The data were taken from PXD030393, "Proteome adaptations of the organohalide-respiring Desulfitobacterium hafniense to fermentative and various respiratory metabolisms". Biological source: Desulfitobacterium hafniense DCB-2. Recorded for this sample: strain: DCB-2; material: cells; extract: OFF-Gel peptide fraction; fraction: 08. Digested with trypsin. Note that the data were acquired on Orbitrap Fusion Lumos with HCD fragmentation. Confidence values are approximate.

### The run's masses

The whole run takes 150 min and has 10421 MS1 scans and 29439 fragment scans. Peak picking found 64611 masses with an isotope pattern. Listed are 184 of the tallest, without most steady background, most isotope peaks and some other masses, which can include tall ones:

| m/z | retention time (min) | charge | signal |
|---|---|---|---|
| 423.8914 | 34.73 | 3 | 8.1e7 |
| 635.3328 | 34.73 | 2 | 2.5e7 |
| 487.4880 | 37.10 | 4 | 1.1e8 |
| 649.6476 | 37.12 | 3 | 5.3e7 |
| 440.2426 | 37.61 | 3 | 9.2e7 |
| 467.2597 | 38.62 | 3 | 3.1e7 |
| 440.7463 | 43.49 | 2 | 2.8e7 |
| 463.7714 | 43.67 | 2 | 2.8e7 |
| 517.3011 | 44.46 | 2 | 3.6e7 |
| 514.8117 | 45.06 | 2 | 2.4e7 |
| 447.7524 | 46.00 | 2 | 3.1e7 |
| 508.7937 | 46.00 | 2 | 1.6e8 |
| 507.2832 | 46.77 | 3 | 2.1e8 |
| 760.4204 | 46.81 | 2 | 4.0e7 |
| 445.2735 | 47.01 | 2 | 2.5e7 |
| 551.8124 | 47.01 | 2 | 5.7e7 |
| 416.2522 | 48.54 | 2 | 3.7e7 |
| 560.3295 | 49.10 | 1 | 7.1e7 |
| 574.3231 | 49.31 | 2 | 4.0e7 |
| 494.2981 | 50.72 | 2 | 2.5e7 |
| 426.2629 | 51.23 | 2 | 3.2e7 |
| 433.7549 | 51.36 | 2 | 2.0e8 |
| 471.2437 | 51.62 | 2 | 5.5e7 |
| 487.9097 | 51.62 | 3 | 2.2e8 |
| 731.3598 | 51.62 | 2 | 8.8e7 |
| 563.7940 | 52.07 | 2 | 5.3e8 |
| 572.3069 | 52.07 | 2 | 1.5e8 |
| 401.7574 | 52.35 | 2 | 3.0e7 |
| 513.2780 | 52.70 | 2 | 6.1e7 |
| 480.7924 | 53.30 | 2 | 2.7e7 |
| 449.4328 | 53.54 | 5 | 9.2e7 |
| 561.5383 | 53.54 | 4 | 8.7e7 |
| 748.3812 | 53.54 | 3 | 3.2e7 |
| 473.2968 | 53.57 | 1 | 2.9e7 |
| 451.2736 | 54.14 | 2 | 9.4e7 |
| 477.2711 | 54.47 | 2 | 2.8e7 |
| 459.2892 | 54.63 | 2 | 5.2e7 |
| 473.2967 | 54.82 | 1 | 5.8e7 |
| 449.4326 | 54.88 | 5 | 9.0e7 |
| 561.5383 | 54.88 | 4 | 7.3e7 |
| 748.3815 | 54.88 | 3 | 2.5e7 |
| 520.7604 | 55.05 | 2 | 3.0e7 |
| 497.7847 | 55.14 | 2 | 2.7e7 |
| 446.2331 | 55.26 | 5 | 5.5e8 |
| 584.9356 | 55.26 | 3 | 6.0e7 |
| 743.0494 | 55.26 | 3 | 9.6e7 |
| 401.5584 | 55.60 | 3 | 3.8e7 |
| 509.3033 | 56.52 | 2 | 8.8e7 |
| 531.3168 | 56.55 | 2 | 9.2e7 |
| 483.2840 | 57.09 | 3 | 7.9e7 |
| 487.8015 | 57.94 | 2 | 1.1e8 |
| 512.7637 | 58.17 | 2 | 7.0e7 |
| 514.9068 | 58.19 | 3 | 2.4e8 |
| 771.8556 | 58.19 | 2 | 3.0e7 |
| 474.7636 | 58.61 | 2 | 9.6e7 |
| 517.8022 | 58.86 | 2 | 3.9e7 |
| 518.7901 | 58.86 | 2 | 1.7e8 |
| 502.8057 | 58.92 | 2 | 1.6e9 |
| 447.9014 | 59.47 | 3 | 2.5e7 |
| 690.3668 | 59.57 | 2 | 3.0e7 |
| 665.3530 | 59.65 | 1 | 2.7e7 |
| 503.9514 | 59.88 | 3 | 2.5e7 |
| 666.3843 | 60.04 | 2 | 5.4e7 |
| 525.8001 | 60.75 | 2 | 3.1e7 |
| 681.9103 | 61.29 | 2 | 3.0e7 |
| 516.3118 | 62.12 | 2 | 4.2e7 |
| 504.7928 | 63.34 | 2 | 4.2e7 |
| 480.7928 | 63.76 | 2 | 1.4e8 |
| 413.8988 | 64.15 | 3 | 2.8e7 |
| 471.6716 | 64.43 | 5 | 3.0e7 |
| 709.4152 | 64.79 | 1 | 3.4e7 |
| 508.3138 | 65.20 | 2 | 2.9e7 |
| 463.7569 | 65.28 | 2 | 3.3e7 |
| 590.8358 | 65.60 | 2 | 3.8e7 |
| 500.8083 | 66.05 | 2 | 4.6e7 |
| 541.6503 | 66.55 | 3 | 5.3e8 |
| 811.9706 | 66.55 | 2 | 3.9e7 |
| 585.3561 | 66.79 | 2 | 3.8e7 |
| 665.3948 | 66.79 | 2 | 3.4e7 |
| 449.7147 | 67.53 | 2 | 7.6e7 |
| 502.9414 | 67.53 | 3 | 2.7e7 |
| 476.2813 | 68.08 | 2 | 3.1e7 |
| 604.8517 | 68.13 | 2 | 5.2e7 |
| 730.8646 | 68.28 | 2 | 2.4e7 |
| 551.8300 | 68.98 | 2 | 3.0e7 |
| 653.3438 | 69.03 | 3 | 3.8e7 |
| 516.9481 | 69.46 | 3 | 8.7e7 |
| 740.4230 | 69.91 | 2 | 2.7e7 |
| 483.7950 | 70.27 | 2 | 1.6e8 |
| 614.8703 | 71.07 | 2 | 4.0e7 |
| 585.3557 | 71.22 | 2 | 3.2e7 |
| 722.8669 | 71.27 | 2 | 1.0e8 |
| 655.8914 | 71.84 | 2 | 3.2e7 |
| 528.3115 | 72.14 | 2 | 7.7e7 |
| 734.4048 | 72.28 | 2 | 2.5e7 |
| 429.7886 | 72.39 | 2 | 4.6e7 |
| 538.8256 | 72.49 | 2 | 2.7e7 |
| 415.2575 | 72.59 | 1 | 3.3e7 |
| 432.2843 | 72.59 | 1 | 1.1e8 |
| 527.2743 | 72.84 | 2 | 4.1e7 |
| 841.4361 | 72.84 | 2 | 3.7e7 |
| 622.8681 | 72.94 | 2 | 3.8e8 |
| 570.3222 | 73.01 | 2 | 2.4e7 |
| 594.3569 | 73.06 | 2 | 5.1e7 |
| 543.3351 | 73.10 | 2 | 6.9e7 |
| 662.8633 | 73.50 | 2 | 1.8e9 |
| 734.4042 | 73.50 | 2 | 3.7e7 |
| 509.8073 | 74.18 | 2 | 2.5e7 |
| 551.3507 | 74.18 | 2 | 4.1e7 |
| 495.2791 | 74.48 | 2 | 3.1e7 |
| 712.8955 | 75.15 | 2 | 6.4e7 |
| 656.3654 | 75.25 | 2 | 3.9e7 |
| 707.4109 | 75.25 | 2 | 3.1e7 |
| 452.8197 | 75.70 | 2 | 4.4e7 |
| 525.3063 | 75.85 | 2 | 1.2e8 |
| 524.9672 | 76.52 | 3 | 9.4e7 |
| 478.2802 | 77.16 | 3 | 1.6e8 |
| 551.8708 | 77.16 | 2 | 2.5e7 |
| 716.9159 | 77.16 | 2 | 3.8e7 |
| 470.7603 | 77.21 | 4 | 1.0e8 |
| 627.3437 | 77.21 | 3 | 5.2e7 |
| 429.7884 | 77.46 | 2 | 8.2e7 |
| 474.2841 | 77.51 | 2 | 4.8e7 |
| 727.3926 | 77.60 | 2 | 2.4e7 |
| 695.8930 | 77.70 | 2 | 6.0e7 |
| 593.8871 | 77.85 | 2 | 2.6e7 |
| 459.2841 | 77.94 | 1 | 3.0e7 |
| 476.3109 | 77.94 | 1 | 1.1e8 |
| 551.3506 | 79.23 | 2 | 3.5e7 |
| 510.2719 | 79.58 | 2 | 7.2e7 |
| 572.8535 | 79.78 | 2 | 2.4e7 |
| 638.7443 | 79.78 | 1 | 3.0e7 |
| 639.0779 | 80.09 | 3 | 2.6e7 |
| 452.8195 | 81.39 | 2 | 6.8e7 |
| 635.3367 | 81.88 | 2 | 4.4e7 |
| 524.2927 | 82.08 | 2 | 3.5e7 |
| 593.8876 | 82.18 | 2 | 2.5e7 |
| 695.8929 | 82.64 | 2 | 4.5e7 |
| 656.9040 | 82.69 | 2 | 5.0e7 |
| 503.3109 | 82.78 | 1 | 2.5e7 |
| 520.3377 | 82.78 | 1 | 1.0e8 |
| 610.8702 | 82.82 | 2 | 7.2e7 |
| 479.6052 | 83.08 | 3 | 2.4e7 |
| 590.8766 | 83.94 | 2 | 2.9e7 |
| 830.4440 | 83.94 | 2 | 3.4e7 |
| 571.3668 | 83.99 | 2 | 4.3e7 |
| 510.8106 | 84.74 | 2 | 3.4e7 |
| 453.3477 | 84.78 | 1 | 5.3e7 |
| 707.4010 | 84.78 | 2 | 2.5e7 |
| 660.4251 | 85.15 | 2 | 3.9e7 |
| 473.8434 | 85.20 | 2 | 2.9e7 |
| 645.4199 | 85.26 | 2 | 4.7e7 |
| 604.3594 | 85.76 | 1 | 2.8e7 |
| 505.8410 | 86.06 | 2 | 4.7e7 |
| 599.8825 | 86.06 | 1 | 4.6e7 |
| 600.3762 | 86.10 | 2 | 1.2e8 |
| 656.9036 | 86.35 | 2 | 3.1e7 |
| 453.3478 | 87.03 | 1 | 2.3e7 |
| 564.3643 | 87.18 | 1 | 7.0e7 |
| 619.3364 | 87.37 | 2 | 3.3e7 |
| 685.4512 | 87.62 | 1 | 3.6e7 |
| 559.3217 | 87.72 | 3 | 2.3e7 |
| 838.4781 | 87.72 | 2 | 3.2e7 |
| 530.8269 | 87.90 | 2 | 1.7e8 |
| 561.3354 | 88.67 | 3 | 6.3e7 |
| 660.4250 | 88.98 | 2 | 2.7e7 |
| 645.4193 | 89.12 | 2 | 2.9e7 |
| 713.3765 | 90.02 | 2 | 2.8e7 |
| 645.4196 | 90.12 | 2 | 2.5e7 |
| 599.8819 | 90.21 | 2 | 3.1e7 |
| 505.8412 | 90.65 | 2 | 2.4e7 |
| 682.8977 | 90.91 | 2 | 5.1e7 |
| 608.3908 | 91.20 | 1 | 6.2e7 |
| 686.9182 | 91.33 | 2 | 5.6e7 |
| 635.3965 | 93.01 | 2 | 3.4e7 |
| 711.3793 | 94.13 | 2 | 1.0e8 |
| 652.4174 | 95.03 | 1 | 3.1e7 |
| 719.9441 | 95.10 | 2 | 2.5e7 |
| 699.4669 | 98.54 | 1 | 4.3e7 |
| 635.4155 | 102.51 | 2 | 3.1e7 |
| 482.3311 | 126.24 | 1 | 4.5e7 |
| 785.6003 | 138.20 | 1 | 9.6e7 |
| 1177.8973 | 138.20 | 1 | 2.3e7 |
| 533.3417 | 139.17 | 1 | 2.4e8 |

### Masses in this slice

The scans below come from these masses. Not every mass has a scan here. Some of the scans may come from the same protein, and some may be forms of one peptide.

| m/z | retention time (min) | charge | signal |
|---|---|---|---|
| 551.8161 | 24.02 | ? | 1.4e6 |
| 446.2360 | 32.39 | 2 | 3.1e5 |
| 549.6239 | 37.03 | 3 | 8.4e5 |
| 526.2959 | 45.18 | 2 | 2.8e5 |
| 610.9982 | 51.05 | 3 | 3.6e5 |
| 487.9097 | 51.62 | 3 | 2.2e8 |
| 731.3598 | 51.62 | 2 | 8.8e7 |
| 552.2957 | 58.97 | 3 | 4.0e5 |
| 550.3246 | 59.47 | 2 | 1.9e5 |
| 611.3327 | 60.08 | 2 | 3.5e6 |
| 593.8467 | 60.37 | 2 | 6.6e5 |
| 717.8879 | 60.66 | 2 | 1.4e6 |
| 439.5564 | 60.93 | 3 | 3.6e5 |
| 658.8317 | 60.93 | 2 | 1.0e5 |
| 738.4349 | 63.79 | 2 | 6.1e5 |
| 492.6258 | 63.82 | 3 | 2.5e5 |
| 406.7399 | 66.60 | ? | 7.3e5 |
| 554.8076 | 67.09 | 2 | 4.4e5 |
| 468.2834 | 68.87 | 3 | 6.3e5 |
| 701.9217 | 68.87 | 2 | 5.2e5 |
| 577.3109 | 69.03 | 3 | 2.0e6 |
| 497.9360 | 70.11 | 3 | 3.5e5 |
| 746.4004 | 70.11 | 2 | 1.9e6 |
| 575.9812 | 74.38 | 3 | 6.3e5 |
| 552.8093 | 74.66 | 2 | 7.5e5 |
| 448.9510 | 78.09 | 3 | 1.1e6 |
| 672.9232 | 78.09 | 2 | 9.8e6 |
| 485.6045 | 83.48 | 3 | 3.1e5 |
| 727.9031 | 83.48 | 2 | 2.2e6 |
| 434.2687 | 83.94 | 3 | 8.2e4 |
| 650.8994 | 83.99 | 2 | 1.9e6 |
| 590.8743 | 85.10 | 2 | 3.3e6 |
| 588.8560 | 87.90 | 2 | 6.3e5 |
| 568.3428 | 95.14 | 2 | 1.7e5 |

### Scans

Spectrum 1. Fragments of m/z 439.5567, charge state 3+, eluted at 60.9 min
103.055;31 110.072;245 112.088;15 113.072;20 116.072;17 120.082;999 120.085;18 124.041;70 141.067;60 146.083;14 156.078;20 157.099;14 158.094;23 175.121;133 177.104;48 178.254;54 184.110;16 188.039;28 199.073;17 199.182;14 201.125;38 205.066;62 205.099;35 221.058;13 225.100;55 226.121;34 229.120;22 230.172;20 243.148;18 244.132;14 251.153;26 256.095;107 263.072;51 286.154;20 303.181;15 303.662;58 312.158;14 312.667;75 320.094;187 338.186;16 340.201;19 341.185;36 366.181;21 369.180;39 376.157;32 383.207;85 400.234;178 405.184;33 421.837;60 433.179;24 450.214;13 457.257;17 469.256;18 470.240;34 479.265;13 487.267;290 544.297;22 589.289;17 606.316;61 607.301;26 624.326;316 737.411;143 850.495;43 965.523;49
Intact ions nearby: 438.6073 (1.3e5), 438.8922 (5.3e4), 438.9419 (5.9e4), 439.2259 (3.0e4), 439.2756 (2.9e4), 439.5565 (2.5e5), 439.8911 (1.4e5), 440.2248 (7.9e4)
Candidates, best first:
1. FGM(ox)DLIHSPQR (confidence 0.99)
Protein: Formate dehydrogenase, alpha subunit (Dhaf_1398, B8FNS9)
Interpreted peaks:
* 175.121 = y1+
* 303.181 = y2+
* 400.234 = y3+
* 487.267 = y4+
* 624.326 = y5+
* 312.667 = y5++
* 737.411 = y6+
* 850.495 = y7+
* 965.523 = y8+
* 205.099 = b2+
* 158.094 = y1-NH3+
* 286.154 = y2-NH3+
* 383.207 = y3-NH3+
* 469.256 = y4-H2O+
* 470.240 = y4-NH3+
* 606.316 = y5-H2O+
* 607.301 = y5-NH3+
* 303.662 = y5-H2O++
* 450.214 = b8-H2O++
* 177.104 = a2+
* 201.125 = internal DL-CO
* 205.066 = internal GM(ox)
* 225.100 = internal HS
* 226.121 = internal PQ
* 229.120 = internal DL
* 251.153 = internal IH
* 263.072 = internal M(ox)D
* 320.094 = internal GM(ox)D
* 338.186 = internal IHS
* 376.157 = internal M(ox)DL
* 433.179 = internal GM(ox)DL
* 479.265 = internal DLIH
* 110.072 = imm(H)
* 112.088 = imm(R-NH3)
* 120.082 = imm(F)

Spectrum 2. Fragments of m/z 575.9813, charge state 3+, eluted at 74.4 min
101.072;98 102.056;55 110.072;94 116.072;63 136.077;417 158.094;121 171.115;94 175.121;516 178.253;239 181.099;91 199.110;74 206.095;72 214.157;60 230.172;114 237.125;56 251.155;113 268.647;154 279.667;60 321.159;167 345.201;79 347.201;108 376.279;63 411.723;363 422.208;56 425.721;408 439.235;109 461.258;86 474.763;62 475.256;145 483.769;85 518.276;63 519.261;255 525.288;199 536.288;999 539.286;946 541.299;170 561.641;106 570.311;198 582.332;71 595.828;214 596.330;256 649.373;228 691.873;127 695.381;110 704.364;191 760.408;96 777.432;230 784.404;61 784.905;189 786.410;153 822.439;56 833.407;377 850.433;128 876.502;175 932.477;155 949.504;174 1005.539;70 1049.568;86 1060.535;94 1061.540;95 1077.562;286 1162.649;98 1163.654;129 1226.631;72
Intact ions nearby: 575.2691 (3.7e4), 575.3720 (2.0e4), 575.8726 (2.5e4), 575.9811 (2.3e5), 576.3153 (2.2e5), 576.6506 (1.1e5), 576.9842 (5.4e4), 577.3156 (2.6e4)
Candidates, best first:
1. (tmt)-DRGYEVQIPTYR (confidence 0.99)
Protein: Phenylalanine--tRNA ligase beta subunit (pheT, B8G0L9)
Interpreted peaks:
* 175.121 = y1+
* 439.235 = y3+
* 536.288 = y4+
* 268.647 = y4++
* 649.373 = y5+
* 777.432 = y6+
* 876.502 = y7+
* 1005.539 = y8+
* 345.201 = b1+
* 251.155 = b2++
* 279.667 = b3++
* 850.433 = b5+
* 425.721 = b5++
* 949.504 = b6+
* 475.256 = b6++
* 1077.562 = b7+
* 539.286 = b7++
* 595.828 = b8++
* 158.094 = y1-NH3+
* 321.159 = y2-NH3+
* 422.208 = y3-NH3+
* 518.276 = y4-H2O+
* 519.261 = y4-NH3+
* 760.408 = y6-NH3+
* 541.299 = b3-NH3+
* 704.364 = b4-NH3+
* 833.407 = b5-NH3+
* 932.477 = b6-NH3+
* 1060.535 = b7-NH3+
* 822.439 = a5+
* 1049.568 = a7+
* 570.311 = precursor-NH3+++
* 171.115 = internal PT-CO
* 181.099 = internal PT-H2O
* 199.110 = internal PT
* 101.072 = imm(Q)
* 102.056 = imm(E)
* 136.077 = imm(Y)
* 230.172 = whole tag
* 596.330 = b8++ iso1
* 1061.540 = b7-NH3+ iso1

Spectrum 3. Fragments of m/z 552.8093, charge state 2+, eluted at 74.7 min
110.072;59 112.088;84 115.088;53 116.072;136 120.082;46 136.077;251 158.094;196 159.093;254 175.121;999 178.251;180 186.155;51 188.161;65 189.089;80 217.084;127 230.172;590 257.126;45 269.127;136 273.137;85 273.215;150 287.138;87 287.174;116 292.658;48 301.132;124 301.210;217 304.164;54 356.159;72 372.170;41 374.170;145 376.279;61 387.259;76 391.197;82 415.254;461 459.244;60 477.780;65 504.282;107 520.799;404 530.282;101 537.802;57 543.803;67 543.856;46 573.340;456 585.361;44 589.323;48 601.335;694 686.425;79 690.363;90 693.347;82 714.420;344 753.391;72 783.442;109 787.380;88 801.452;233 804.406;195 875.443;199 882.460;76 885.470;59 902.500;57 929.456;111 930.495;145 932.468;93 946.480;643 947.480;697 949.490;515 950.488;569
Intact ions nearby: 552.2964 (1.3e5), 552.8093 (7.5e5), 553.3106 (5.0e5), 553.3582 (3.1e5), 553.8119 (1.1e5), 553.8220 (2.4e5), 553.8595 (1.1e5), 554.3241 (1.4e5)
Candidates, best first:
1. (tmt)-ANWLSER (confidence 0.99)
Protein: Peptide chain release factor 3 (prfC, B8G1M0)
Interpreted peaks:
* 175.121 = y1+
* 304.164 = y2+
* 391.197 = y3+
* 504.282 = y4+
* 690.363 = y5+
* 804.406 = y6+
* 301.210 = b1+
* 415.254 = b2+
* 601.335 = b3+
* 714.420 = b4+
* 801.452 = b5+
* 930.495 = b6+
* 158.094 = y1-NH3+
* 287.138 = y2-NH3+
* 374.170 = y3-NH3+
* 787.380 = y6-NH3+
* 783.442 = b5-H2O+
* 273.215 = a1+
* 387.259 = a2+
* 573.340 = a3+
* 686.425 = a4+
* 902.500 = a6+
* 543.803 = precursor-H2O++
* 189.089 = internal SE-CO
* 217.084 = internal SE
* 273.137 = internal NW-CO
* 301.132 = internal NW
* 112.088 = imm(R-NH3)
* 159.093 = imm(W)
* 230.172 = whole tag

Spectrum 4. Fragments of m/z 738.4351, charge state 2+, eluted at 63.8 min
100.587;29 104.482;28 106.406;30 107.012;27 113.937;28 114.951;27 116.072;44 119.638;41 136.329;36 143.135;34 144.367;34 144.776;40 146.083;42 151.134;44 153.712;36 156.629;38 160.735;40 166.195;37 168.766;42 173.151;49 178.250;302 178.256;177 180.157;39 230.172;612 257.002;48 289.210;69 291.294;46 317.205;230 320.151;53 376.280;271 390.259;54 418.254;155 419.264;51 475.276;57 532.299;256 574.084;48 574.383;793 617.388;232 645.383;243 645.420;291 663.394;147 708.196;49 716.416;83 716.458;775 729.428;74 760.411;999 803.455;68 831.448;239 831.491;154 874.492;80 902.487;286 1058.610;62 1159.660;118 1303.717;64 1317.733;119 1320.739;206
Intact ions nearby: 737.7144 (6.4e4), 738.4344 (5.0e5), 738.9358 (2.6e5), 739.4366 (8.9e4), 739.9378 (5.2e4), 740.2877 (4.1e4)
Candidates, best first:
1. (tmt)-STGGLN(deam)AAPTK(tmt) (confidence 0.99)
Protein: Urocanate reductase (Dhaf_4309, B8FUP4)
Interpreted peaks:
* 376.280 = y1+
* 574.383 = y3+
* 645.420 = y4+
* 716.458 = y5+
* 831.491 = y6+
* 1058.610 = y9+
* 1159.660 = y10+
* 317.205 = b1+
* 418.254 = b2+
* 475.276 = b3+
* 532.299 = b4+
* 645.383 = b5+
* 760.411 = b6+
* 831.448 = b7+
* 902.487 = b8+
* 289.210 = a1+
* 390.259 = a2+
* 617.388 = a5+
* 803.455 = a7+
* 874.492 = a8+
* 729.428 = precursor-H2O++
* 230.172 = whole tag

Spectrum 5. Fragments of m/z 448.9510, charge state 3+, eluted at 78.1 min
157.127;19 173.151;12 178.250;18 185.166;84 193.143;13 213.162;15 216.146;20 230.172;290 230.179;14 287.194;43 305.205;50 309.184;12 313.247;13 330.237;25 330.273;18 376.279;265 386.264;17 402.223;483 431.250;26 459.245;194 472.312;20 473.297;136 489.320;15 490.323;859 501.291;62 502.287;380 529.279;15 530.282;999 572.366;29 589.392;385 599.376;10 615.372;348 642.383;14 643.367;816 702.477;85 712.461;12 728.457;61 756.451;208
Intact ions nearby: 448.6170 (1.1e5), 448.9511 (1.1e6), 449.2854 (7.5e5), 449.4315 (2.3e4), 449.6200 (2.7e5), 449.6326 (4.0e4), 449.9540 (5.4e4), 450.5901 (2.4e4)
Candidates, best first:
1. (tmt)-GN(deam)GAILVNK(tmt) (confidence 0.99)
Protein: Urocanate reductase (Dhaf_4309, B8FUP4)
Interpreted peaks:
* 376.279 = y1+
* 490.323 = y2+
* 589.392 = y3+
* 702.477 = y4+
* 472.312 = y7++
* 287.194 = b1+
* 402.223 = b2+
* 459.245 = b3+
* 530.282 = b4+
* 643.367 = b5+
* 756.451 = b6+
* 473.297 = y2-NH3+
* 572.366 = y3-NH3+
* 431.250 = a3+
* 502.287 = a4+
* 615.372 = a5+
* 728.457 = a6+
* 185.166 = internal LV-CO
* 213.162 = internal LV
* 230.172 = whole tag

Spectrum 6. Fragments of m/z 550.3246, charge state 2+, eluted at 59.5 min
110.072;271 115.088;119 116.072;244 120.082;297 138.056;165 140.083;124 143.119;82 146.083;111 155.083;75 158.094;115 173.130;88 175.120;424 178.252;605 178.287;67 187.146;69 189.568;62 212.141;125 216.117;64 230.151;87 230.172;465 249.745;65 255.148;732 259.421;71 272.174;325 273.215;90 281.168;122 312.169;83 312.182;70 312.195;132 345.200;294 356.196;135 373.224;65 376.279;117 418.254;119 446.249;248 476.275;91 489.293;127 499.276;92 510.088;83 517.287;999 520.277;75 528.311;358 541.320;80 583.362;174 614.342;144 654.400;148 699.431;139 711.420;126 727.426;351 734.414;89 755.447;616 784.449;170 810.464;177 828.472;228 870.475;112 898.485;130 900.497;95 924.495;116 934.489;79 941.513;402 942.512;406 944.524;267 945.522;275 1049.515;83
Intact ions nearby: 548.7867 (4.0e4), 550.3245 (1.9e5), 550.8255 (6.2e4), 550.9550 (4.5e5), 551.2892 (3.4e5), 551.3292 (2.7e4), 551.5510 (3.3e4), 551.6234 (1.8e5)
Candidates, best first:
1. (tmt)-DTAPLTPR (confidence 0.99)
Protein: Hydrogen:quinone oxidoreductase (Dhaf_2742, B8FWF6)
Interpreted peaks:
* 175.120 = y1+
* 272.174 = y2+
* 373.224 = y3+
* 583.362 = y5+
* 654.400 = y6+
* 755.447 = y7+
* 345.200 = b1+
* 446.249 = b2+
* 517.287 = b3+
* 614.342 = b4+
* 727.426 = b5+
* 828.472 = b6+
* 158.094 = y1-NH3+
* 255.148 = y2-NH3+
* 356.196 = y3-NH3+
* 499.276 = b3-H2O+
* 810.464 = b6-H2O+
* 418.254 = a2+
* 489.293 = a3+
* 699.431 = a5+
* 541.320 = precursor-H2O++
* 312.195 = internal PLT
* 230.172 = whole tag

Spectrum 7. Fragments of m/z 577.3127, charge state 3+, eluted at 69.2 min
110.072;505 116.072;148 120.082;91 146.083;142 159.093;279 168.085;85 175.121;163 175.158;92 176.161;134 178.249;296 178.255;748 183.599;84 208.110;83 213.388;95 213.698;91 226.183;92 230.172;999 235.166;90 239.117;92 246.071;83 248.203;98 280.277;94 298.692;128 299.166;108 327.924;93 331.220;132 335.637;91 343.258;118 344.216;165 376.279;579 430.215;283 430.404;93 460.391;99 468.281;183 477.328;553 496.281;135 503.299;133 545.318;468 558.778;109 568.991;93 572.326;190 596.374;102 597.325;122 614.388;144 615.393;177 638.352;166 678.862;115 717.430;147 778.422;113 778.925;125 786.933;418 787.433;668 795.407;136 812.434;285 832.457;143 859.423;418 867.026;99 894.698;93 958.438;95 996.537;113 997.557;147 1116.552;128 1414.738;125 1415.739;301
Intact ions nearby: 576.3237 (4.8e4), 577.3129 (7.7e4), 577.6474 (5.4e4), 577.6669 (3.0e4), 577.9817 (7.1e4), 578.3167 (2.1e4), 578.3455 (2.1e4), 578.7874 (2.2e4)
Candidates, best first:
1. (tmt)-THEFDWAHTK(tmt) (confidence 0.95)
Protein: Type I phosphodiesterase/nucleotide pyrophosphatase (Dhaf_0625, B8FV45)
Interpreted peaks:
* 376.279 = y1+
* 477.328 = y2+
* 614.388 = y3+
* 331.220 = b1+
* 468.281 = b2+
* 597.325 = b3+
* 299.166 = b3++
* 859.423 = b5+
* 430.215 = b5++
* 558.778 = b7++
* 596.374 = y3-H2O+
* 298.692 = y3-H2O++
* 110.072 = imm(H)
* 120.082 = imm(F)
* 159.093 = imm(W)
* 230.172 = whole tag

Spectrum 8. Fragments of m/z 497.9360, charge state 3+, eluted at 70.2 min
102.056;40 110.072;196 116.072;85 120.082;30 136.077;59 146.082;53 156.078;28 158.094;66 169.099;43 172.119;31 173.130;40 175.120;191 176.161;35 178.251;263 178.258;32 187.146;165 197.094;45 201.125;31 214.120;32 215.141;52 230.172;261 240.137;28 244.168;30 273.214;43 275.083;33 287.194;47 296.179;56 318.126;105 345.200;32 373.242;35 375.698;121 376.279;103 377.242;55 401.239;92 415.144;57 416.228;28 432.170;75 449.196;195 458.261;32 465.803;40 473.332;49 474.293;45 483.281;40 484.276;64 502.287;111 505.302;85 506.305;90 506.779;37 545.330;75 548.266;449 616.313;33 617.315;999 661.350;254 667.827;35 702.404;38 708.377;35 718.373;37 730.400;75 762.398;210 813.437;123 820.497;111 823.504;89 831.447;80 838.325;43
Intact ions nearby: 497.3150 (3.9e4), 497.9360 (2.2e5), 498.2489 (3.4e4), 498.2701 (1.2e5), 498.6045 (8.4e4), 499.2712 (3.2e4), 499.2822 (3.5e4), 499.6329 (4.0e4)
Candidates, best first:
1. (tmt)-GNTDITIVNC(cam)R (confidence 0.99)
Protein: ATP-dependent endonuclease of the OLD family-like protein (Dhaf_4449, B8FVQ2)
Interpreted peaks:
* 175.120 = y1+
* 449.196 = y3+
* 548.266 = y4+
* 661.350 = y5+
* 762.398 = y6+
* 287.194 = b1+
* 401.239 = b2+
* 502.287 = b3+
* 617.315 = b4+
* 730.400 = b5+
* 831.447 = b6+
* 158.094 = y1-NH3+
* 318.126 = y2-NH3+
* 432.170 = y3-NH3+
* 484.276 = b3-H2O+
* 813.437 = b6-H2O+
* 373.242 = a2+
* 474.293 = a3+
* 702.404 = a5+
* 187.146 = internal IT-CO
* 214.120 = internal VN
* 215.141 = internal IT
* 275.083 = internal NC(cam)
* 230.172 = whole tag

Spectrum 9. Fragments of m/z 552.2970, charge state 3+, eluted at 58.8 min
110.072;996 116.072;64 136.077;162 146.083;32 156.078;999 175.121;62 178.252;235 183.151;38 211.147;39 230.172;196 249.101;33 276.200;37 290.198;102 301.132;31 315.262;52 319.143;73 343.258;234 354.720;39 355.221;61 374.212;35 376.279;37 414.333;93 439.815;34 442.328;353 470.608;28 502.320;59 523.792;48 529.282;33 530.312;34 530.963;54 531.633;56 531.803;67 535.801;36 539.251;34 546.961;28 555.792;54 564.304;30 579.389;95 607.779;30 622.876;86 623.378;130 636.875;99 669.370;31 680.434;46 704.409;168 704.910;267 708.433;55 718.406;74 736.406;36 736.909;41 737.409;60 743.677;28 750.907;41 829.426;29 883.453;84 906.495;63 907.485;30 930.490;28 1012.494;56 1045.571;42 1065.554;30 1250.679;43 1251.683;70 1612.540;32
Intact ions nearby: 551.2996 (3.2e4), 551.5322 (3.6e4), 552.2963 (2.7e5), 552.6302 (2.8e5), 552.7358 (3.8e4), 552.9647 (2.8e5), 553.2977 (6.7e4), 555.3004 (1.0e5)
Candidates, best first: no reliable match

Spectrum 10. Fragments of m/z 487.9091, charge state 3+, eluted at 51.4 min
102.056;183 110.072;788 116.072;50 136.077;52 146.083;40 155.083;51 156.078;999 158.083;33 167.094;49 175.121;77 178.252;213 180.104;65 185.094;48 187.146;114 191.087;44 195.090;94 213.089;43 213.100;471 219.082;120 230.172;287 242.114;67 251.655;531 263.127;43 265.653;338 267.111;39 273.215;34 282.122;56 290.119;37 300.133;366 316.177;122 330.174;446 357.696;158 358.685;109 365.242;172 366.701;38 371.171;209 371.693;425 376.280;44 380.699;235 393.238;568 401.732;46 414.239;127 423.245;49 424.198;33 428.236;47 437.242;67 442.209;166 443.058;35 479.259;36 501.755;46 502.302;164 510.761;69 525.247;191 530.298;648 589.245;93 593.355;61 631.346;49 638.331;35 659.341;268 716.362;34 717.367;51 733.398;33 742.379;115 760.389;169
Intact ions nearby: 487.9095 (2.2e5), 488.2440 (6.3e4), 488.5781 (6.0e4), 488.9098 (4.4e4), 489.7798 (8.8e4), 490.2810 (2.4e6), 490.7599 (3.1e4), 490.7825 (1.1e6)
Candidates, best first:
1. (tmt)-YHETIM(ox)AASGH (confidence 0.99)
Protein: Hydrogenase (NiFe) small subunit HydA (Dhaf_2743, B8FWF7)
Interpreted peaks:
* 156.078 = y1+
* 213.100 = y2+
* 300.133 = y3+
* 371.171 = y4+
* 442.209 = y5+
* 589.245 = y6+
* 393.238 = b1+
* 530.298 = b2+
* 265.653 = b2++
* 659.341 = b3+
* 330.174 = b3++
* 760.389 = b4+
* 380.699 = b4++
* 437.242 = b5++
* 510.761 = b6++
* 195.090 = y2-H2O+
* 282.122 = y3-H2O+
* 424.198 = y5-H2O+
* 525.247 = y6-CH4SO+
* 638.331 = y7-CH4SO+
* 742.379 = b4-H2O+
* 371.693 = b4-H2O++
* 428.236 = b5-H2O++
* 501.755 = b6-H2O++
* 365.242 = a1+
* 502.302 = a2+
* 631.346 = a3+
* 191.087 = internal M(ox)A-CO
* 219.082 = internal M(ox)A
* 267.111 = internal HE
* 290.119 = internal M(ox)AA
* 102.056 = imm(E)
* 110.072 = imm(H)
* 136.077 = imm(Y)
* 230.172 = whole tag

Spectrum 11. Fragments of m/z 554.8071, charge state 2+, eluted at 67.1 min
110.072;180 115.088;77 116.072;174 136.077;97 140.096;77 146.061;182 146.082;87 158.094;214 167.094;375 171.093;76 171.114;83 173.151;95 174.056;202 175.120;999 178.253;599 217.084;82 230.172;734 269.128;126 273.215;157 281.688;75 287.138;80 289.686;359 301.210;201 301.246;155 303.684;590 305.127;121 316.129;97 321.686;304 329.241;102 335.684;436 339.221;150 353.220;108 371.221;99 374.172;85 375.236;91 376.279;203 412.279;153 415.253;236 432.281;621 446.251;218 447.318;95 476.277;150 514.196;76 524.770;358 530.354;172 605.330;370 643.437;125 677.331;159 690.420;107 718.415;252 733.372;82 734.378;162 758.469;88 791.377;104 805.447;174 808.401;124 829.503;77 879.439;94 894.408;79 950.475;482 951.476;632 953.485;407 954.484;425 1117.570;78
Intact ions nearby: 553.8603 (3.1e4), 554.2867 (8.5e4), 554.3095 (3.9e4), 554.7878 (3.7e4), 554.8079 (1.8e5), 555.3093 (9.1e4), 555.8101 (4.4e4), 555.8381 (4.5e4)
Relative to scan 3, this peptide measures about 4.00 Da heavier. Shared peaks include that scan's b1+, b2+ and y1+. Shifted by that mass: scan 3's b3+ to 605.330, b4+ to 718.415, b5+ to 805.447, y6+ to 808.401.
Candidates, best first:
1. (tmt)-ANW(kyn)LSER (confidence 0.90)
Protein: Peptide chain release factor 3 (prfC, B8G1M0)
Interpreted peaks:
* 175.120 = y1+
* 808.401 = y6+
* 301.210 = b1+
* 415.253 = b2+
* 605.330 = b3+
* 718.415 = b4+
* 805.447 = b5+
* 158.094 = y1-NH3+
* 287.138 = y2-NH3+
* 374.172 = y3-NH3+
* 677.331 = y5-NH3+
* 791.377 = y6-NH3+
* 273.215 = a1+
* 690.420 = a4+
* 230.172 = whole tag

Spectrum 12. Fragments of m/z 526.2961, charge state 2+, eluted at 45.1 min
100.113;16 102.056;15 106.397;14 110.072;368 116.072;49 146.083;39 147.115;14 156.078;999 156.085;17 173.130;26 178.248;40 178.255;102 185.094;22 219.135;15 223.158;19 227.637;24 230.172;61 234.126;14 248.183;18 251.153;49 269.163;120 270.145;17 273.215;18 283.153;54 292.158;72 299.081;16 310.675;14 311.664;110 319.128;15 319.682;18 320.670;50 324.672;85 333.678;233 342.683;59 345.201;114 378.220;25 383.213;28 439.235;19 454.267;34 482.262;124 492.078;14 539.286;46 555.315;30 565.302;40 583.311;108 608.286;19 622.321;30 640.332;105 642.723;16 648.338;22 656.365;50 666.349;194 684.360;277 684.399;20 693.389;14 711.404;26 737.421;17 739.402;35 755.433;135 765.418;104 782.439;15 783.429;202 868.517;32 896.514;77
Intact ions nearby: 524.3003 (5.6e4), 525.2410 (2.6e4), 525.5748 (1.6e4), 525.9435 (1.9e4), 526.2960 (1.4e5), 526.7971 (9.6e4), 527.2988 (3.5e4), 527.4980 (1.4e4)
Candidates, best first:
1. (tmt)-DHTTVLH (confidence 0.98)
Protein: Chromosomal replication initiator protein DnaA (dnaA, B8FXW6)
Interpreted peaks:
* 156.078 = y1+
* 269.163 = y2+
* 345.201 = b1+
* 482.262 = b2+
* 583.311 = b3+
* 684.360 = b4+
* 342.683 = b4++
* 783.429 = b5+
* 896.514 = b6+
* 251.153 = y2-H2O+
* 565.302 = b3-H2O+
* 666.349 = b4-H2O+
* 333.678 = b4-H2O++
* 765.418 = b5-H2O+
* 383.213 = b5-H2O++
* 454.267 = a2+
* 555.315 = a3+
* 656.365 = a4+
* 755.433 = a5+
* 868.517 = a6+
* 439.235 = internal HTTV
* 110.072 = imm(H)
* 230.172 = whole tag

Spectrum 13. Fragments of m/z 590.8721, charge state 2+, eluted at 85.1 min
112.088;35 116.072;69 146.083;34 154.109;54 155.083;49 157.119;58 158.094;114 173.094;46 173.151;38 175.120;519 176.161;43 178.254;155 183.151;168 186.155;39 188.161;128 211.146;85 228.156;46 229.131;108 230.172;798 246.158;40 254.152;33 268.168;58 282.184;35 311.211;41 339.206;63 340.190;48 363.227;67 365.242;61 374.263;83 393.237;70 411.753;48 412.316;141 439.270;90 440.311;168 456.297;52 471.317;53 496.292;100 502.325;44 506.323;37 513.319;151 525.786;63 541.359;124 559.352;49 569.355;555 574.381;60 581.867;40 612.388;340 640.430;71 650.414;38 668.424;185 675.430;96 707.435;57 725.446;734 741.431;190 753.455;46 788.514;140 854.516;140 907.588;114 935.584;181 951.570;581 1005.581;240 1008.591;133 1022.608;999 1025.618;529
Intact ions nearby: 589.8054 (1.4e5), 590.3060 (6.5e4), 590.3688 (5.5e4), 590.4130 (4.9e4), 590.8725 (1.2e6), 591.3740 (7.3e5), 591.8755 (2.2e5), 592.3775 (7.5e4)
Candidates, best first:
1. (tmt)-PIEVGPLAR (confidence 0.99)
Protein: Hydrogen:quinone oxidoreductase (Dhaf_2742, B8FWF6)
Interpreted peaks:
* 175.120 = y1+
* 246.158 = y2+
* 456.297 = y4+
* 513.319 = y5+
* 612.388 = y6+
* 741.431 = y7+
* 854.516 = y8+
* 440.311 = b2+
* 569.355 = b3+
* 668.424 = b4+
* 725.446 = b5+
* 935.584 = b7+
* 158.094 = y1-NH3+
* 229.131 = y2-NH3+
* 439.270 = y4-NH3+
* 496.292 = y5-NH3+
* 650.414 = b4-H2O+
* 707.435 = b5-H2O+
* 412.316 = a2+
* 541.359 = a3+
* 640.430 = a4+
* 907.588 = a7+
* 581.867 = precursor-H2O++
* 155.083 = internal GP
* 183.151 = internal PL-CO
* 211.146 = internal PL
* 254.152 = internal VGP
* 268.168 = internal GPL
* 282.184 = internal PLA
* 339.206 = internal GPLA
* 112.088 = imm(R-NH3)
* 230.172 = whole tag

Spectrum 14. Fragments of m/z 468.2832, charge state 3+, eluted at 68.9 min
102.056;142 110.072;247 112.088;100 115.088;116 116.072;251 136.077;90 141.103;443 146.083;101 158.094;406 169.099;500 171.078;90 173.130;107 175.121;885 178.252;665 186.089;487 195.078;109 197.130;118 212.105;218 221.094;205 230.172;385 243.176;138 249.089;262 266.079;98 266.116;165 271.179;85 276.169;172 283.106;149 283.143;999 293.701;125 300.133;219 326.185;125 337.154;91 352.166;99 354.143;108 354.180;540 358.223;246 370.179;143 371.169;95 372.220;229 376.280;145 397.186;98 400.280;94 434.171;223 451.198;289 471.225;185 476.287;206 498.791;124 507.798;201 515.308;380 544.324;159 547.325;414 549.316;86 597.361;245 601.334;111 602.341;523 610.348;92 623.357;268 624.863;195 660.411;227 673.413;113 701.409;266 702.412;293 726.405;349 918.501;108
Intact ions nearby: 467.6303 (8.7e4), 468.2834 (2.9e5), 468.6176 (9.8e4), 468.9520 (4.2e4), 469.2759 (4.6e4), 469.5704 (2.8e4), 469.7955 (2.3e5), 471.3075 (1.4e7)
Candidates, best first:
1. (tmt)-VREEIASTLR (confidence 0.99)
Protein: Diguanylate cyclase (Dhaf_3290, B8G2F8)
Interpreted peaks:
* 175.121 = y1+
* 476.287 = y4+
* 547.325 = y5+
* 660.411 = y6+
* 918.501 = y8+
* 243.176 = b2++
* 372.220 = b4++
* 507.798 = b7++
* 158.094 = y1-NH3+
* 271.179 = y2-NH3+
* 597.361 = b3-NH3+
* 726.405 = b4-NH3+
* 498.791 = b7-H2O++
* 549.316 = b8-H2O++
* 102.056 = imm(E)
* 112.088 = imm(R-NH3)
* 230.172 = whole tag

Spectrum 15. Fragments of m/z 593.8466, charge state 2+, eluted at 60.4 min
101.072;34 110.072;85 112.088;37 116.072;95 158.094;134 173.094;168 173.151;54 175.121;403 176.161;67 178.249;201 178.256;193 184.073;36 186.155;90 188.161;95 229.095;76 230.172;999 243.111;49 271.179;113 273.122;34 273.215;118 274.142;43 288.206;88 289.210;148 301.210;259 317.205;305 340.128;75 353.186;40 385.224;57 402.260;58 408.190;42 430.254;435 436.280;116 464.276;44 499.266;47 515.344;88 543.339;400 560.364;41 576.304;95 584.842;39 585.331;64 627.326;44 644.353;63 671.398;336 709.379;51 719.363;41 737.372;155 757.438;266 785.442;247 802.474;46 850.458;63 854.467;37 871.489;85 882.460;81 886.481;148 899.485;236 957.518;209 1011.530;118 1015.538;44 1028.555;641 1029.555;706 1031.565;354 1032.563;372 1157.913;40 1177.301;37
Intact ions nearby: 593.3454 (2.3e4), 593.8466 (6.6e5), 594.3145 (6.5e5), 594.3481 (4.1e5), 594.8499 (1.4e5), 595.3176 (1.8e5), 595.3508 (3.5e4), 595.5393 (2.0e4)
Candidates, best first:
1. (tmt)-AEIQNNLR (confidence 0.99)
Protein: Diguanylate cyclase/phosphodiesterase with PAS/PAC sensor(S) (Dhaf_2313, B8FTB0)
Interpreted peaks:
* 175.121 = y1+
* 288.206 = y2+
* 644.353 = y5+
* 757.438 = y6+
* 886.481 = y7+
* 301.210 = b1+
* 430.254 = b2+
* 543.339 = b3+
* 671.398 = b4+
* 785.442 = b5+
* 899.485 = b6+
* 158.094 = y1-NH3+
* 271.179 = y2-NH3+
* 385.224 = y3-NH3+
* 499.266 = y4-NH3+
* 627.326 = y5-NH3+
* 882.460 = b6-NH3+
* 273.215 = a1+
* 402.260 = a2+
* 515.344 = a3+
* 871.489 = a6+
* 584.842 = precursor-H2O++
* 585.331 = precursor-NH3++
* 101.072 = imm(Q)
* 112.088 = imm(R-NH3)
* 230.172 = whole tag

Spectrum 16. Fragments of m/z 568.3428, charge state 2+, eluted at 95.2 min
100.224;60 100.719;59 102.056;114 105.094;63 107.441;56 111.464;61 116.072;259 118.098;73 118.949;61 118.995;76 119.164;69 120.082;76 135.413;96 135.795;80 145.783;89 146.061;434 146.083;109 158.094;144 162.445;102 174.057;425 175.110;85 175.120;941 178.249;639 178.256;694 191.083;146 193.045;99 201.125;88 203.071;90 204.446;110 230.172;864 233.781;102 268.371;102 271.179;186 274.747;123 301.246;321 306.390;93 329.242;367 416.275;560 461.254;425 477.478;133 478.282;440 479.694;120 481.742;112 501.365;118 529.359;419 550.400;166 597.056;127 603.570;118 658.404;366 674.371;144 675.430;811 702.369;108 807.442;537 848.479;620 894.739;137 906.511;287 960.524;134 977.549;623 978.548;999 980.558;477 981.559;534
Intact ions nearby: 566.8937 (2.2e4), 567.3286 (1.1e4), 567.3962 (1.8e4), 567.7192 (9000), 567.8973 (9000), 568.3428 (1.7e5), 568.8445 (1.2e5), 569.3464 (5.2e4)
Candidates, best first:
1. (tmt)-VSLEW(kyn)LR (confidence 0.90)
Protein: Phenylalanine--tRNA ligase beta subunit (pheT, B8G0L9)
Interpreted peaks:
* 175.120 = y1+
* 478.282 = y3+
* 807.442 = y6+
* 329.242 = b1+
* 416.275 = b2+
* 529.359 = b3+
* 658.404 = b4+
* 848.479 = b5+
* 158.094 = y1-NH3+
* 271.179 = y2-NH3+
* 461.254 = y3-NH3+
* 301.246 = a1+
* 501.365 = a3+
* 102.056 = imm(E)
* 230.172 = whole tag

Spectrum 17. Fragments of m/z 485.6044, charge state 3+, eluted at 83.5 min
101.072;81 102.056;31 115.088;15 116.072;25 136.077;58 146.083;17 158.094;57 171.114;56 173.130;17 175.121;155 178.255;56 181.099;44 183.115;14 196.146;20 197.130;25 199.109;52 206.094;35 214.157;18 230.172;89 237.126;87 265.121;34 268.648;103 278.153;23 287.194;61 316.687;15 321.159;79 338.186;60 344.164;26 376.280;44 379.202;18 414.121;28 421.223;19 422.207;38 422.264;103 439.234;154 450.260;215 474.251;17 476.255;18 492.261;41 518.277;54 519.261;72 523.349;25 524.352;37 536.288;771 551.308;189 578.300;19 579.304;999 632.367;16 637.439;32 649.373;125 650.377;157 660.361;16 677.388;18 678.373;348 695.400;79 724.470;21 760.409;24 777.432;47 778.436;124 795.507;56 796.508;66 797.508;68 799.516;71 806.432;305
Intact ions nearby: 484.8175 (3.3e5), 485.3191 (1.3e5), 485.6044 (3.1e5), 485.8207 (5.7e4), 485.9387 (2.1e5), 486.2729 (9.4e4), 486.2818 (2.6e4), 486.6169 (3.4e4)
Against scan 2, the neutral mass is about 271.13 Da lighter. Recurring here: scan 2's y1+, y3+, y4+, y4++, y5+ and y6+. Moved by the same mass: scan 2's b5+ to 579.304 (b3+ here), b6+ to 678.373 (b4+ here), b7+ to 806.432 (b5+ here).
Candidates, best first:
1. (tmt)-GYEVQIPTYR (confidence 0.99)
Protein: Phenylalanine--tRNA ligase beta subunit (pheT, B8G0L9)
Interpreted peaks:
* 175.121 = y1+
* 338.186 = y2+
* 439.234 = y3+
* 536.288 = y4+
* 268.648 = y4++
* 649.373 = y5+
* 777.432 = y6+
* 287.194 = b1+
* 450.260 = b2+
* 579.304 = b3+
* 678.373 = b4+
* 806.432 = b5+
* 158.094 = y1-NH3+
* 321.159 = y2-NH3+
* 421.223 = y3-H2O+
* 422.207 = y3-NH3+
* 518.277 = y4-H2O+
* 519.261 = y4-NH3+
* 760.409 = y6-NH3+
* 660.361 = b4-H2O+
* 422.264 = a2+
* 551.308 = a3+
* 650.377 = a4+
* 778.436 = a5+
* 171.114 = internal PT-CO
* 181.099 = internal PT-H2O
* 199.109 = internal PT
* 237.126 = internal TY-CO
* 265.121 = internal TY
* 101.072 = imm(Q)
* 102.056 = imm(E)
* 136.077 = imm(Y)
* 230.172 = whole tag

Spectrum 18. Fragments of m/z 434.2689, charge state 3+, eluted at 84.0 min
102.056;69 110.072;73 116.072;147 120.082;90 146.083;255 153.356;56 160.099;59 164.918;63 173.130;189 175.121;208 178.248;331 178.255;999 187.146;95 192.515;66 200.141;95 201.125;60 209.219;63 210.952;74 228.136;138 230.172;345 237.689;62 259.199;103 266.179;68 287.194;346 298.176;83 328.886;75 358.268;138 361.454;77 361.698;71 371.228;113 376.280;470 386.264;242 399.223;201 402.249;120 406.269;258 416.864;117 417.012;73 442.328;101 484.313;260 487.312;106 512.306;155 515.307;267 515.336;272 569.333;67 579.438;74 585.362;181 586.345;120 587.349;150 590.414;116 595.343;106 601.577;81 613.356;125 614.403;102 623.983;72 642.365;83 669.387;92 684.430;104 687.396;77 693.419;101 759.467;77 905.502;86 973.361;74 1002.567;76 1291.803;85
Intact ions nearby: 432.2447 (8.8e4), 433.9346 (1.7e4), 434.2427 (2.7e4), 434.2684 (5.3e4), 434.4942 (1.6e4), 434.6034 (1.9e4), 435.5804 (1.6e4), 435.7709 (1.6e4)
Candidates, best first:
1. (tmt)-GVEATVINLR (confidence 0.99)
Protein: 1-deoxy-D-xylulose-5-phosphate synthase (dxs, B8FQ45)
Interpreted peaks:
* 175.121 = y1+
* 402.249 = y3+
* 515.336 = y4+
* 614.403 = y5+
* 287.194 = b1+
* 386.264 = b2+
* 515.307 = b3+
* 586.345 = b4+
* 687.396 = b5+
* 669.387 = b5-H2O+
* 259.199 = a1+
* 358.268 = a2+
* 487.312 = a3+
* 102.056 = imm(E)
* 230.172 = whole tag

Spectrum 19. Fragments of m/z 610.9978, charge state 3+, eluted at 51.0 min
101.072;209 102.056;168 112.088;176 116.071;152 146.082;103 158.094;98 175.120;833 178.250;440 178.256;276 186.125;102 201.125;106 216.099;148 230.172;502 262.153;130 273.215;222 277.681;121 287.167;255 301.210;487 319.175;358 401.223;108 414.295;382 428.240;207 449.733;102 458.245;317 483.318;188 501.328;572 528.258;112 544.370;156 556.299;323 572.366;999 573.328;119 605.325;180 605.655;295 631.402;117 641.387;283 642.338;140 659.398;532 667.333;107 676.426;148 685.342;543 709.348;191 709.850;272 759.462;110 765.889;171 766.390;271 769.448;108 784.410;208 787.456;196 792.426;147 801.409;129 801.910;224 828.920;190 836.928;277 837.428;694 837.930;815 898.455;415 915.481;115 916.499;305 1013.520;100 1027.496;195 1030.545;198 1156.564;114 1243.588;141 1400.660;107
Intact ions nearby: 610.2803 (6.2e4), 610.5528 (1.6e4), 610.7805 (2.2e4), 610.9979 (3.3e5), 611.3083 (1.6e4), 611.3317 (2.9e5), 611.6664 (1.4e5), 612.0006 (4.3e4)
Candidates, best first:
1. (tmt)-ALSASQENVEQNRR (confidence 0.99)
Protein: Aminotransferase class I and II (Dhaf_3098, B8G060)
Interpreted peaks:
* 175.120 = y1+
* 573.328 = y4+
* 287.167 = y4++
* 401.223 = y6++
* 915.481 = y7+
* 458.245 = y7++
* 709.348 = y12++
* 765.889 = y13++
* 301.210 = b1+
* 414.295 = b2+
* 501.328 = b3+
* 572.366 = b4+
* 659.398 = b5+
* 787.456 = b6+
* 916.499 = b7+
* 1030.545 = b8+
* 158.094 = y1-NH3+
* 428.240 = y3-NH3+
* 556.299 = y4-NH3+
* 685.342 = y5-NH3+
* 784.410 = y6-NH3+
* 898.455 = y7-NH3+
* 449.733 = y7-NH3++
* 1027.496 = y8-NH3+
* 1400.660 = y12-NH3+
* 483.318 = b3-H2O+
* 641.387 = b5-H2O+
* 769.448 = b6-H2O+
* 1013.520 = b8-NH3+
* 273.215 = a1+
* 544.370 = a4+
* 631.402 = a5+
* 759.462 = a6+
* 605.325 = precursor-NH3+++
* 201.125 = internal LS
* 216.099 = internal SQ
* 528.258 = internal EQNR
* 101.072 = imm(Q)
* 102.056 = imm(E)
* 112.088 = imm(R-NH3)
* 230.172 = whole tag
* 605.655 = precursor-NH3+++ iso1
* 709.850 = y12++ iso1
* 766.390 = y13++ iso1

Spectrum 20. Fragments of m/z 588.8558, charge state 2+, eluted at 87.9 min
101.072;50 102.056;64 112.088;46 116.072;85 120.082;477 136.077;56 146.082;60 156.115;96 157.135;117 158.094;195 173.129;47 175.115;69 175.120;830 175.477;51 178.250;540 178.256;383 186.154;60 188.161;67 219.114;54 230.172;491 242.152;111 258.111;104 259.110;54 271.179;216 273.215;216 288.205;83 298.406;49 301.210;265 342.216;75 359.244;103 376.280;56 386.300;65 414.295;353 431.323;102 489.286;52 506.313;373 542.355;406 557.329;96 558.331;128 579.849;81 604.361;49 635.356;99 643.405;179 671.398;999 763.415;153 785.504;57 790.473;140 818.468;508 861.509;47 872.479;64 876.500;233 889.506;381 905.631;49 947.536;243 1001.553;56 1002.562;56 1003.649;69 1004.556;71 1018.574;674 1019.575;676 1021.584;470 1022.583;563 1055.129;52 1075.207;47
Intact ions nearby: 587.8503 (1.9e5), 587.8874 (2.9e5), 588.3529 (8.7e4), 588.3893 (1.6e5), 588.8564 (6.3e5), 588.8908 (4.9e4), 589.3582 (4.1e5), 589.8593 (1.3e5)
Candidates, best first:
1. (tmt)-ALQEFALR (confidence 0.99)
Protein: Prephenate dehydratase (pheA, B8G013)
Interpreted peaks:
* 175.120 = y1+
* 288.205 = y2+
* 359.244 = y3+
* 506.313 = y4+
* 635.356 = y5+
* 763.415 = y6+
* 876.500 = y7+
* 301.210 = b1+
* 414.295 = b2+
* 542.355 = b3+
* 671.398 = b4+
* 818.468 = b5+
* 889.506 = b6+
* 158.094 = y1-NH3+
* 271.179 = y2-NH3+
* 342.216 = y3-NH3+
* 489.286 = y4-NH3+
* 872.479 = b6-NH3+
* 273.215 = a1+
* 386.300 = a2+
* 643.405 = a4+
* 790.473 = a5+
* 861.509 = a6+
* 579.849 = precursor-H2O++
* 219.114 = internal FA
* 242.152 = internal LQ
* 258.111 = internal QE
* 101.072 = imm(Q)
* 102.056 = imm(E)
* 112.088 = imm(R-NH3)
* 120.082 = imm(F)
* 230.172 = whole tag

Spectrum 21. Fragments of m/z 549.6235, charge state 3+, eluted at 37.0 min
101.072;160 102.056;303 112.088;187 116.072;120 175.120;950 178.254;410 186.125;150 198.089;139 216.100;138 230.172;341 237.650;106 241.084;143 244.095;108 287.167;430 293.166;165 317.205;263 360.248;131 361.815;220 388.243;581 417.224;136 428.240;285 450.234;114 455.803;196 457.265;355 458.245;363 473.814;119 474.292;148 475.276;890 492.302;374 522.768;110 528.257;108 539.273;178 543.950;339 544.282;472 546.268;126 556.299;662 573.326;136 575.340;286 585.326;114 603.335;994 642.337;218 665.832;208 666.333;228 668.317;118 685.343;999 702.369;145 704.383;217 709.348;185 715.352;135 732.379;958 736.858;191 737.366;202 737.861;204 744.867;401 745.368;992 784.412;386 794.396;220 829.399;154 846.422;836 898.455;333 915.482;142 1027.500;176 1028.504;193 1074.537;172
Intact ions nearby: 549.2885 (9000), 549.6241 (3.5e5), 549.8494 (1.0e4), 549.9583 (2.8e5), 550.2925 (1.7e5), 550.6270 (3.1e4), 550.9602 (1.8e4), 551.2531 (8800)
Compared with scan 19, the neutral mass is about 184.12 Da lighter. The peaks in common include scan 19's y1+, y4+, y4++, y7+ and y7++. Shifted by that mass: scan 19's b3+ to 317.205 (b1+ here), b4+ to 388.243 (b2+ here), b5+ to 475.276 (b3+ here), b6+ to 603.335 (b4+ here), b7+ to 732.379 (b5+ here).
Candidates, best first:
1. (tmt)-SASQENVEQNRR (confidence 0.99)
Protein: Aminotransferase class I and II (Dhaf_3098, B8G060)
Interpreted peaks:
* 175.120 = y1+
* 573.326 = y4+
* 287.167 = y4++
* 702.369 = y5+
* 915.482 = y7+
* 458.245 = y7++
* 522.768 = y8++
* 665.832 = y11++
* 317.205 = b1+
* 388.243 = b2+
* 475.276 = b3+
* 603.335 = b4+
* 732.379 = b5+
* 846.422 = b6+
* 1074.537 = b8+
* 428.240 = y3-NH3+
* 556.299 = y4-NH3+
* 685.343 = y5-NH3+
* 784.412 = y6-NH3+
* 898.455 = y7-NH3+
* 1027.500 = y8-NH3+
* 457.265 = b3-H2O+
* 585.326 = b4-H2O+
* 715.352 = b5-NH3+
* 829.399 = b6-NH3+
* 360.248 = a2+
* 575.340 = a4+
* 704.383 = a5+
* 543.950 = precursor-NH3+++
* 198.089 = internal SQ-H2O
* 216.100 = internal SQ
* 244.095 = internal EN
* 528.257 = internal EQNR
* 101.072 = imm(Q)
* 102.056 = imm(E)
* 112.088 = imm(R-NH3)
* 230.172 = whole tag
* 544.282 = precursor-NH3+++ iso1
* 666.333 = y11++ iso1
* 1028.504 = y8-NH3+ iso1

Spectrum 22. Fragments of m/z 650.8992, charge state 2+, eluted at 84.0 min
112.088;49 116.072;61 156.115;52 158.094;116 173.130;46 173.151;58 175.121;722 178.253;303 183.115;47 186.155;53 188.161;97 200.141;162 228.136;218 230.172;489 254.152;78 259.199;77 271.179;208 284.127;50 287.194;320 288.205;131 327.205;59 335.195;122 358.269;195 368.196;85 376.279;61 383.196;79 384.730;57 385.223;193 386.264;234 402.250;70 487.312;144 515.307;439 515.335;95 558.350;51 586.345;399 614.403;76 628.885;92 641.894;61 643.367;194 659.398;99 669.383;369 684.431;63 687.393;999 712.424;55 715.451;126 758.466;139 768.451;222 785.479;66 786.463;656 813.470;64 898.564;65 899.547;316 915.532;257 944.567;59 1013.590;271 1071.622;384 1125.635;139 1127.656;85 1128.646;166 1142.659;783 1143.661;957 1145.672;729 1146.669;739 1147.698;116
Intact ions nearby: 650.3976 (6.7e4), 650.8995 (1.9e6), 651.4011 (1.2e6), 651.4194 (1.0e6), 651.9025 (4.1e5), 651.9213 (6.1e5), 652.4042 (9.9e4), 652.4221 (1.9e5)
The same neutral mass as scan 18, in a different charge state and at about the same time. Recurring here: scan 18's b2+, b3+, b4+, b5+, y1+, y3+, y4+ and y5+.
Candidates, best first:
1. (tmt)-GVEATVINLR (confidence 0.99)
Protein: 1-deoxy-D-xylulose-5-phosphate synthase (dxs, B8FQ45)
Interpreted peaks:
* 175.121 = y1+
* 288.205 = y2+
* 402.250 = y3+
* 515.335 = y4+
* 614.403 = y5+
* 715.451 = y6+
* 915.532 = y8+
* 287.194 = b1+
* 386.264 = b2+
* 515.307 = b3+
* 586.345 = b4+
* 687.393 = b5+
* 786.463 = b6+
* 899.547 = b7+
* 1013.590 = b8+
* 158.094 = y1-NH3+
* 271.179 = y2-NH3+
* 385.223 = y3-NH3+
* 669.383 = b5-H2O+
* 768.451 = b6-H2O+
* 259.199 = a1+
* 358.269 = a2+
* 487.312 = a3+
* 558.350 = a4+
* 659.398 = a5+
* 758.466 = a6+
* 641.894 = precursor-H2O++
* 200.141 = internal IN-CO
* 228.136 = internal IN
* 327.205 = internal VIN
* 112.088 = imm(R-NH3)
* 230.172 = whole tag

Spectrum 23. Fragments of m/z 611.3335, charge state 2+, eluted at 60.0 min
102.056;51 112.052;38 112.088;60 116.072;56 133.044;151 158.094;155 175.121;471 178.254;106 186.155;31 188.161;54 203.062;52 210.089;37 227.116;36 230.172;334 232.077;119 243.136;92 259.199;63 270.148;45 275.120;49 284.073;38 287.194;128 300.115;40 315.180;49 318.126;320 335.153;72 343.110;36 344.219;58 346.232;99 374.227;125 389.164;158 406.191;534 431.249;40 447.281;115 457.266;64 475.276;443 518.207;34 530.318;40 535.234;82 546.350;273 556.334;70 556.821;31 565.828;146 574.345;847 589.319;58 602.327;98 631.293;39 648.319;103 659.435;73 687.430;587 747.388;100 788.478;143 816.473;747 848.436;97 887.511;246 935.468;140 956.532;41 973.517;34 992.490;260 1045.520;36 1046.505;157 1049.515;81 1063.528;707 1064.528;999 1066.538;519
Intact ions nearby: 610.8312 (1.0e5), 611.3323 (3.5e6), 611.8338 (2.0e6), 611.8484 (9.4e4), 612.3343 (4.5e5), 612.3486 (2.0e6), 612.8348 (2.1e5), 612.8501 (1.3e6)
Candidates, best first:
1. (tmt)-GSTVLEAC(cam)R (confidence 0.99)
Protein: Formate dehydrogenase, alpha subunit (Dhaf_1398, B8FNS9)
Interpreted peaks:
* 175.121 = y1+
* 335.153 = y2+
* 406.191 = y3+
* 535.234 = y4+
* 648.319 = y5+
* 747.388 = y6+
* 848.436 = y7+
* 935.468 = y8+
* 287.194 = b1+
* 374.227 = b2+
* 475.276 = b3+
* 574.345 = b4+
* 687.430 = b5+
* 816.473 = b6+
* 887.511 = b7+
* 158.094 = y1-NH3+
* 318.126 = y2-NH3+
* 389.164 = y3-NH3+
* 518.207 = y4-NH3+
* 631.293 = y5-NH3+
* 457.266 = b3-H2O+
* 556.334 = b4-H2O+
* 259.199 = a1+
* 346.232 = a2+
* 447.281 = a3+
* 546.350 = a4+
* 659.435 = a5+
* 788.478 = a6+
* 602.327 = precursor-H2O++
* 232.077 = internal AC(cam)
* 243.136 = internal LE
* 102.056 = imm(E)
* 112.088 = imm(R-NH3)
* 133.044 = imm(C(cam))
* 230.172 = whole tag

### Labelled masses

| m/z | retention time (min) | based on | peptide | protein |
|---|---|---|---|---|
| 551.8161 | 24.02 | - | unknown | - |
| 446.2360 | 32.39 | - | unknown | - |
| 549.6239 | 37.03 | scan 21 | (tmt)-SASQENVEQNRR | Aminotransferase class I and II (B8G060) |
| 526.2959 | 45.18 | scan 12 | (tmt)-DHTTVLH | dnaA |
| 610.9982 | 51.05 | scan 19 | (tmt)-ALSASQENVEQNRR | Aminotransferase class I and II (B8G060) |
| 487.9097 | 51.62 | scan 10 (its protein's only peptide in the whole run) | (tmt)-YHETIM(ox)AASGH | Hydrogenase (NiFe) small subunit HydA (B8FWF7) (rests on one peptide) |
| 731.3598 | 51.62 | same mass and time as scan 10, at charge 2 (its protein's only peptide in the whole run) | (tmt)-YHETIM(ox)AASGH | Hydrogenase (NiFe) small subunit HydA (B8FWF7) (rests on one peptide) |
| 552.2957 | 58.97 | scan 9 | unknown | - |
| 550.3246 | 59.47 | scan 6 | (tmt)-DTAPLTPR | Hydrogen:quinone oxidoreductase (B8FWF6) |
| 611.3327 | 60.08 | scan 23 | (tmt)-GSTVLEAC(cam)R | Formate dehydrogenase, alpha subunit (B8FNS9) |
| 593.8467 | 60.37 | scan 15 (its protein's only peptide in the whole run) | (tmt)-AEIQNNLR | Diguanylate cyclase/phosphodiesterase with PAS/PAC sensor(S) (B8FTB0) (rests on one peptide) |
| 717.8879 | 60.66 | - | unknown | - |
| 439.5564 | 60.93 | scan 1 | FGM(ox)DLIHSPQR | Formate dehydrogenase, alpha subunit (B8FNS9) |
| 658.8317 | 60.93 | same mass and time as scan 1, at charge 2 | FGM(ox)DLIHSPQR | Formate dehydrogenase, alpha subunit (B8FNS9) |
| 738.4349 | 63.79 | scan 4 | (tmt)-STGGLN(deam)AAPTK(tmt) | Urocanate reductase (B8FUP4) |
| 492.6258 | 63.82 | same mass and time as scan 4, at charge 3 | (tmt)-STGGLN(deam)AAPTK(tmt) | Urocanate reductase (B8FUP4) |
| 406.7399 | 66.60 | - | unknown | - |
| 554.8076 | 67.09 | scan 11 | (tmt)-ANW(kyn)LSER | prfC |
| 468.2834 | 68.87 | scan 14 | (tmt)-VREEIASTLR | Diguanylate cyclase (B8G2F8) |
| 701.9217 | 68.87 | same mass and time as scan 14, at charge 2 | (tmt)-VREEIASTLR | Diguanylate cyclase (B8G2F8) |
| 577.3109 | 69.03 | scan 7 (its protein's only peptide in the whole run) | (tmt)-THEFDWAHTK(tmt) | Type I phosphodiesterase/nucleotide pyrophosphatase (B8FV45) (rests on one peptide) |
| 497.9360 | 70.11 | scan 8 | (tmt)-GNTDITIVNC(cam)R | ATP-dependent endonuclease of the OLD family-like protein (B8FVQ2) |
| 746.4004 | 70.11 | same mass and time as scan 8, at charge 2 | (tmt)-GNTDITIVNC(cam)R | ATP-dependent endonuclease of the OLD family-like protein (B8FVQ2) |
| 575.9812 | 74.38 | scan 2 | (tmt)-DRGYEVQIPTYR | pheT |
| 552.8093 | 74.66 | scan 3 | (tmt)-ANWLSER | prfC |
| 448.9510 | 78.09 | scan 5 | (tmt)-GN(deam)GAILVNK(tmt) | Urocanate reductase (B8FUP4) |
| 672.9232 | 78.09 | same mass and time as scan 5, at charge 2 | (tmt)-GN(deam)GAILVNK(tmt) | Urocanate reductase (B8FUP4) |
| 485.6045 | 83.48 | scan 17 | (tmt)-GYEVQIPTYR | pheT |
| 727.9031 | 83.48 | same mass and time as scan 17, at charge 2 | (tmt)-GYEVQIPTYR | pheT |
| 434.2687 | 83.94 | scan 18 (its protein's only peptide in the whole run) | (tmt)-GVEATVINLR | dxs (rests on one peptide) |
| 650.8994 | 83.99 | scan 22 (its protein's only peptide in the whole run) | (tmt)-GVEATVINLR | dxs (rests on one peptide) |
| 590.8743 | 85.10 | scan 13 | (tmt)-PIEVGPLAR | Hydrogen:quinone oxidoreductase (B8FWF6) |
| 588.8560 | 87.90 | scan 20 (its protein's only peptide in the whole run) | (tmt)-ALQEFALR | pheA (rests on one peptide) |
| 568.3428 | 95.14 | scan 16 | (tmt)-VSLEW(kyn)LR | pheT |

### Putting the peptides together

- Scans 1 and 23: 2 peptides of Formate dehydrogenase, alpha subunit (Dhaf_1398, B8FNS9). These scans cover residues 18-26 and 267-277 of its 893 residues.
- Scans 2, 16 and 17: 3 peptides of Phenylalanine--tRNA ligase beta subunit (pheT, B8G0L9). These scans cover residues 3-9 and 447-458 of its 801 residues.
- Scans 4 and 5: 2 peptides of Urocanate reductase (Dhaf_4309, B8FUP4). These scans cover residues 85-95 and 298-306 of its 598 residues.
- Scans 6 and 13: 2 peptides of Hydrogen:quinone oxidoreductase (Dhaf_2742, B8FWF6). These scans cover residues 146-153 and 343-351 of its 518 residues.
- Scans 19 and 21: 2 peptides of Aminotransferase class I and II (Dhaf_3098, B8G060). These scans cover residues 281-294 of its 388 residues.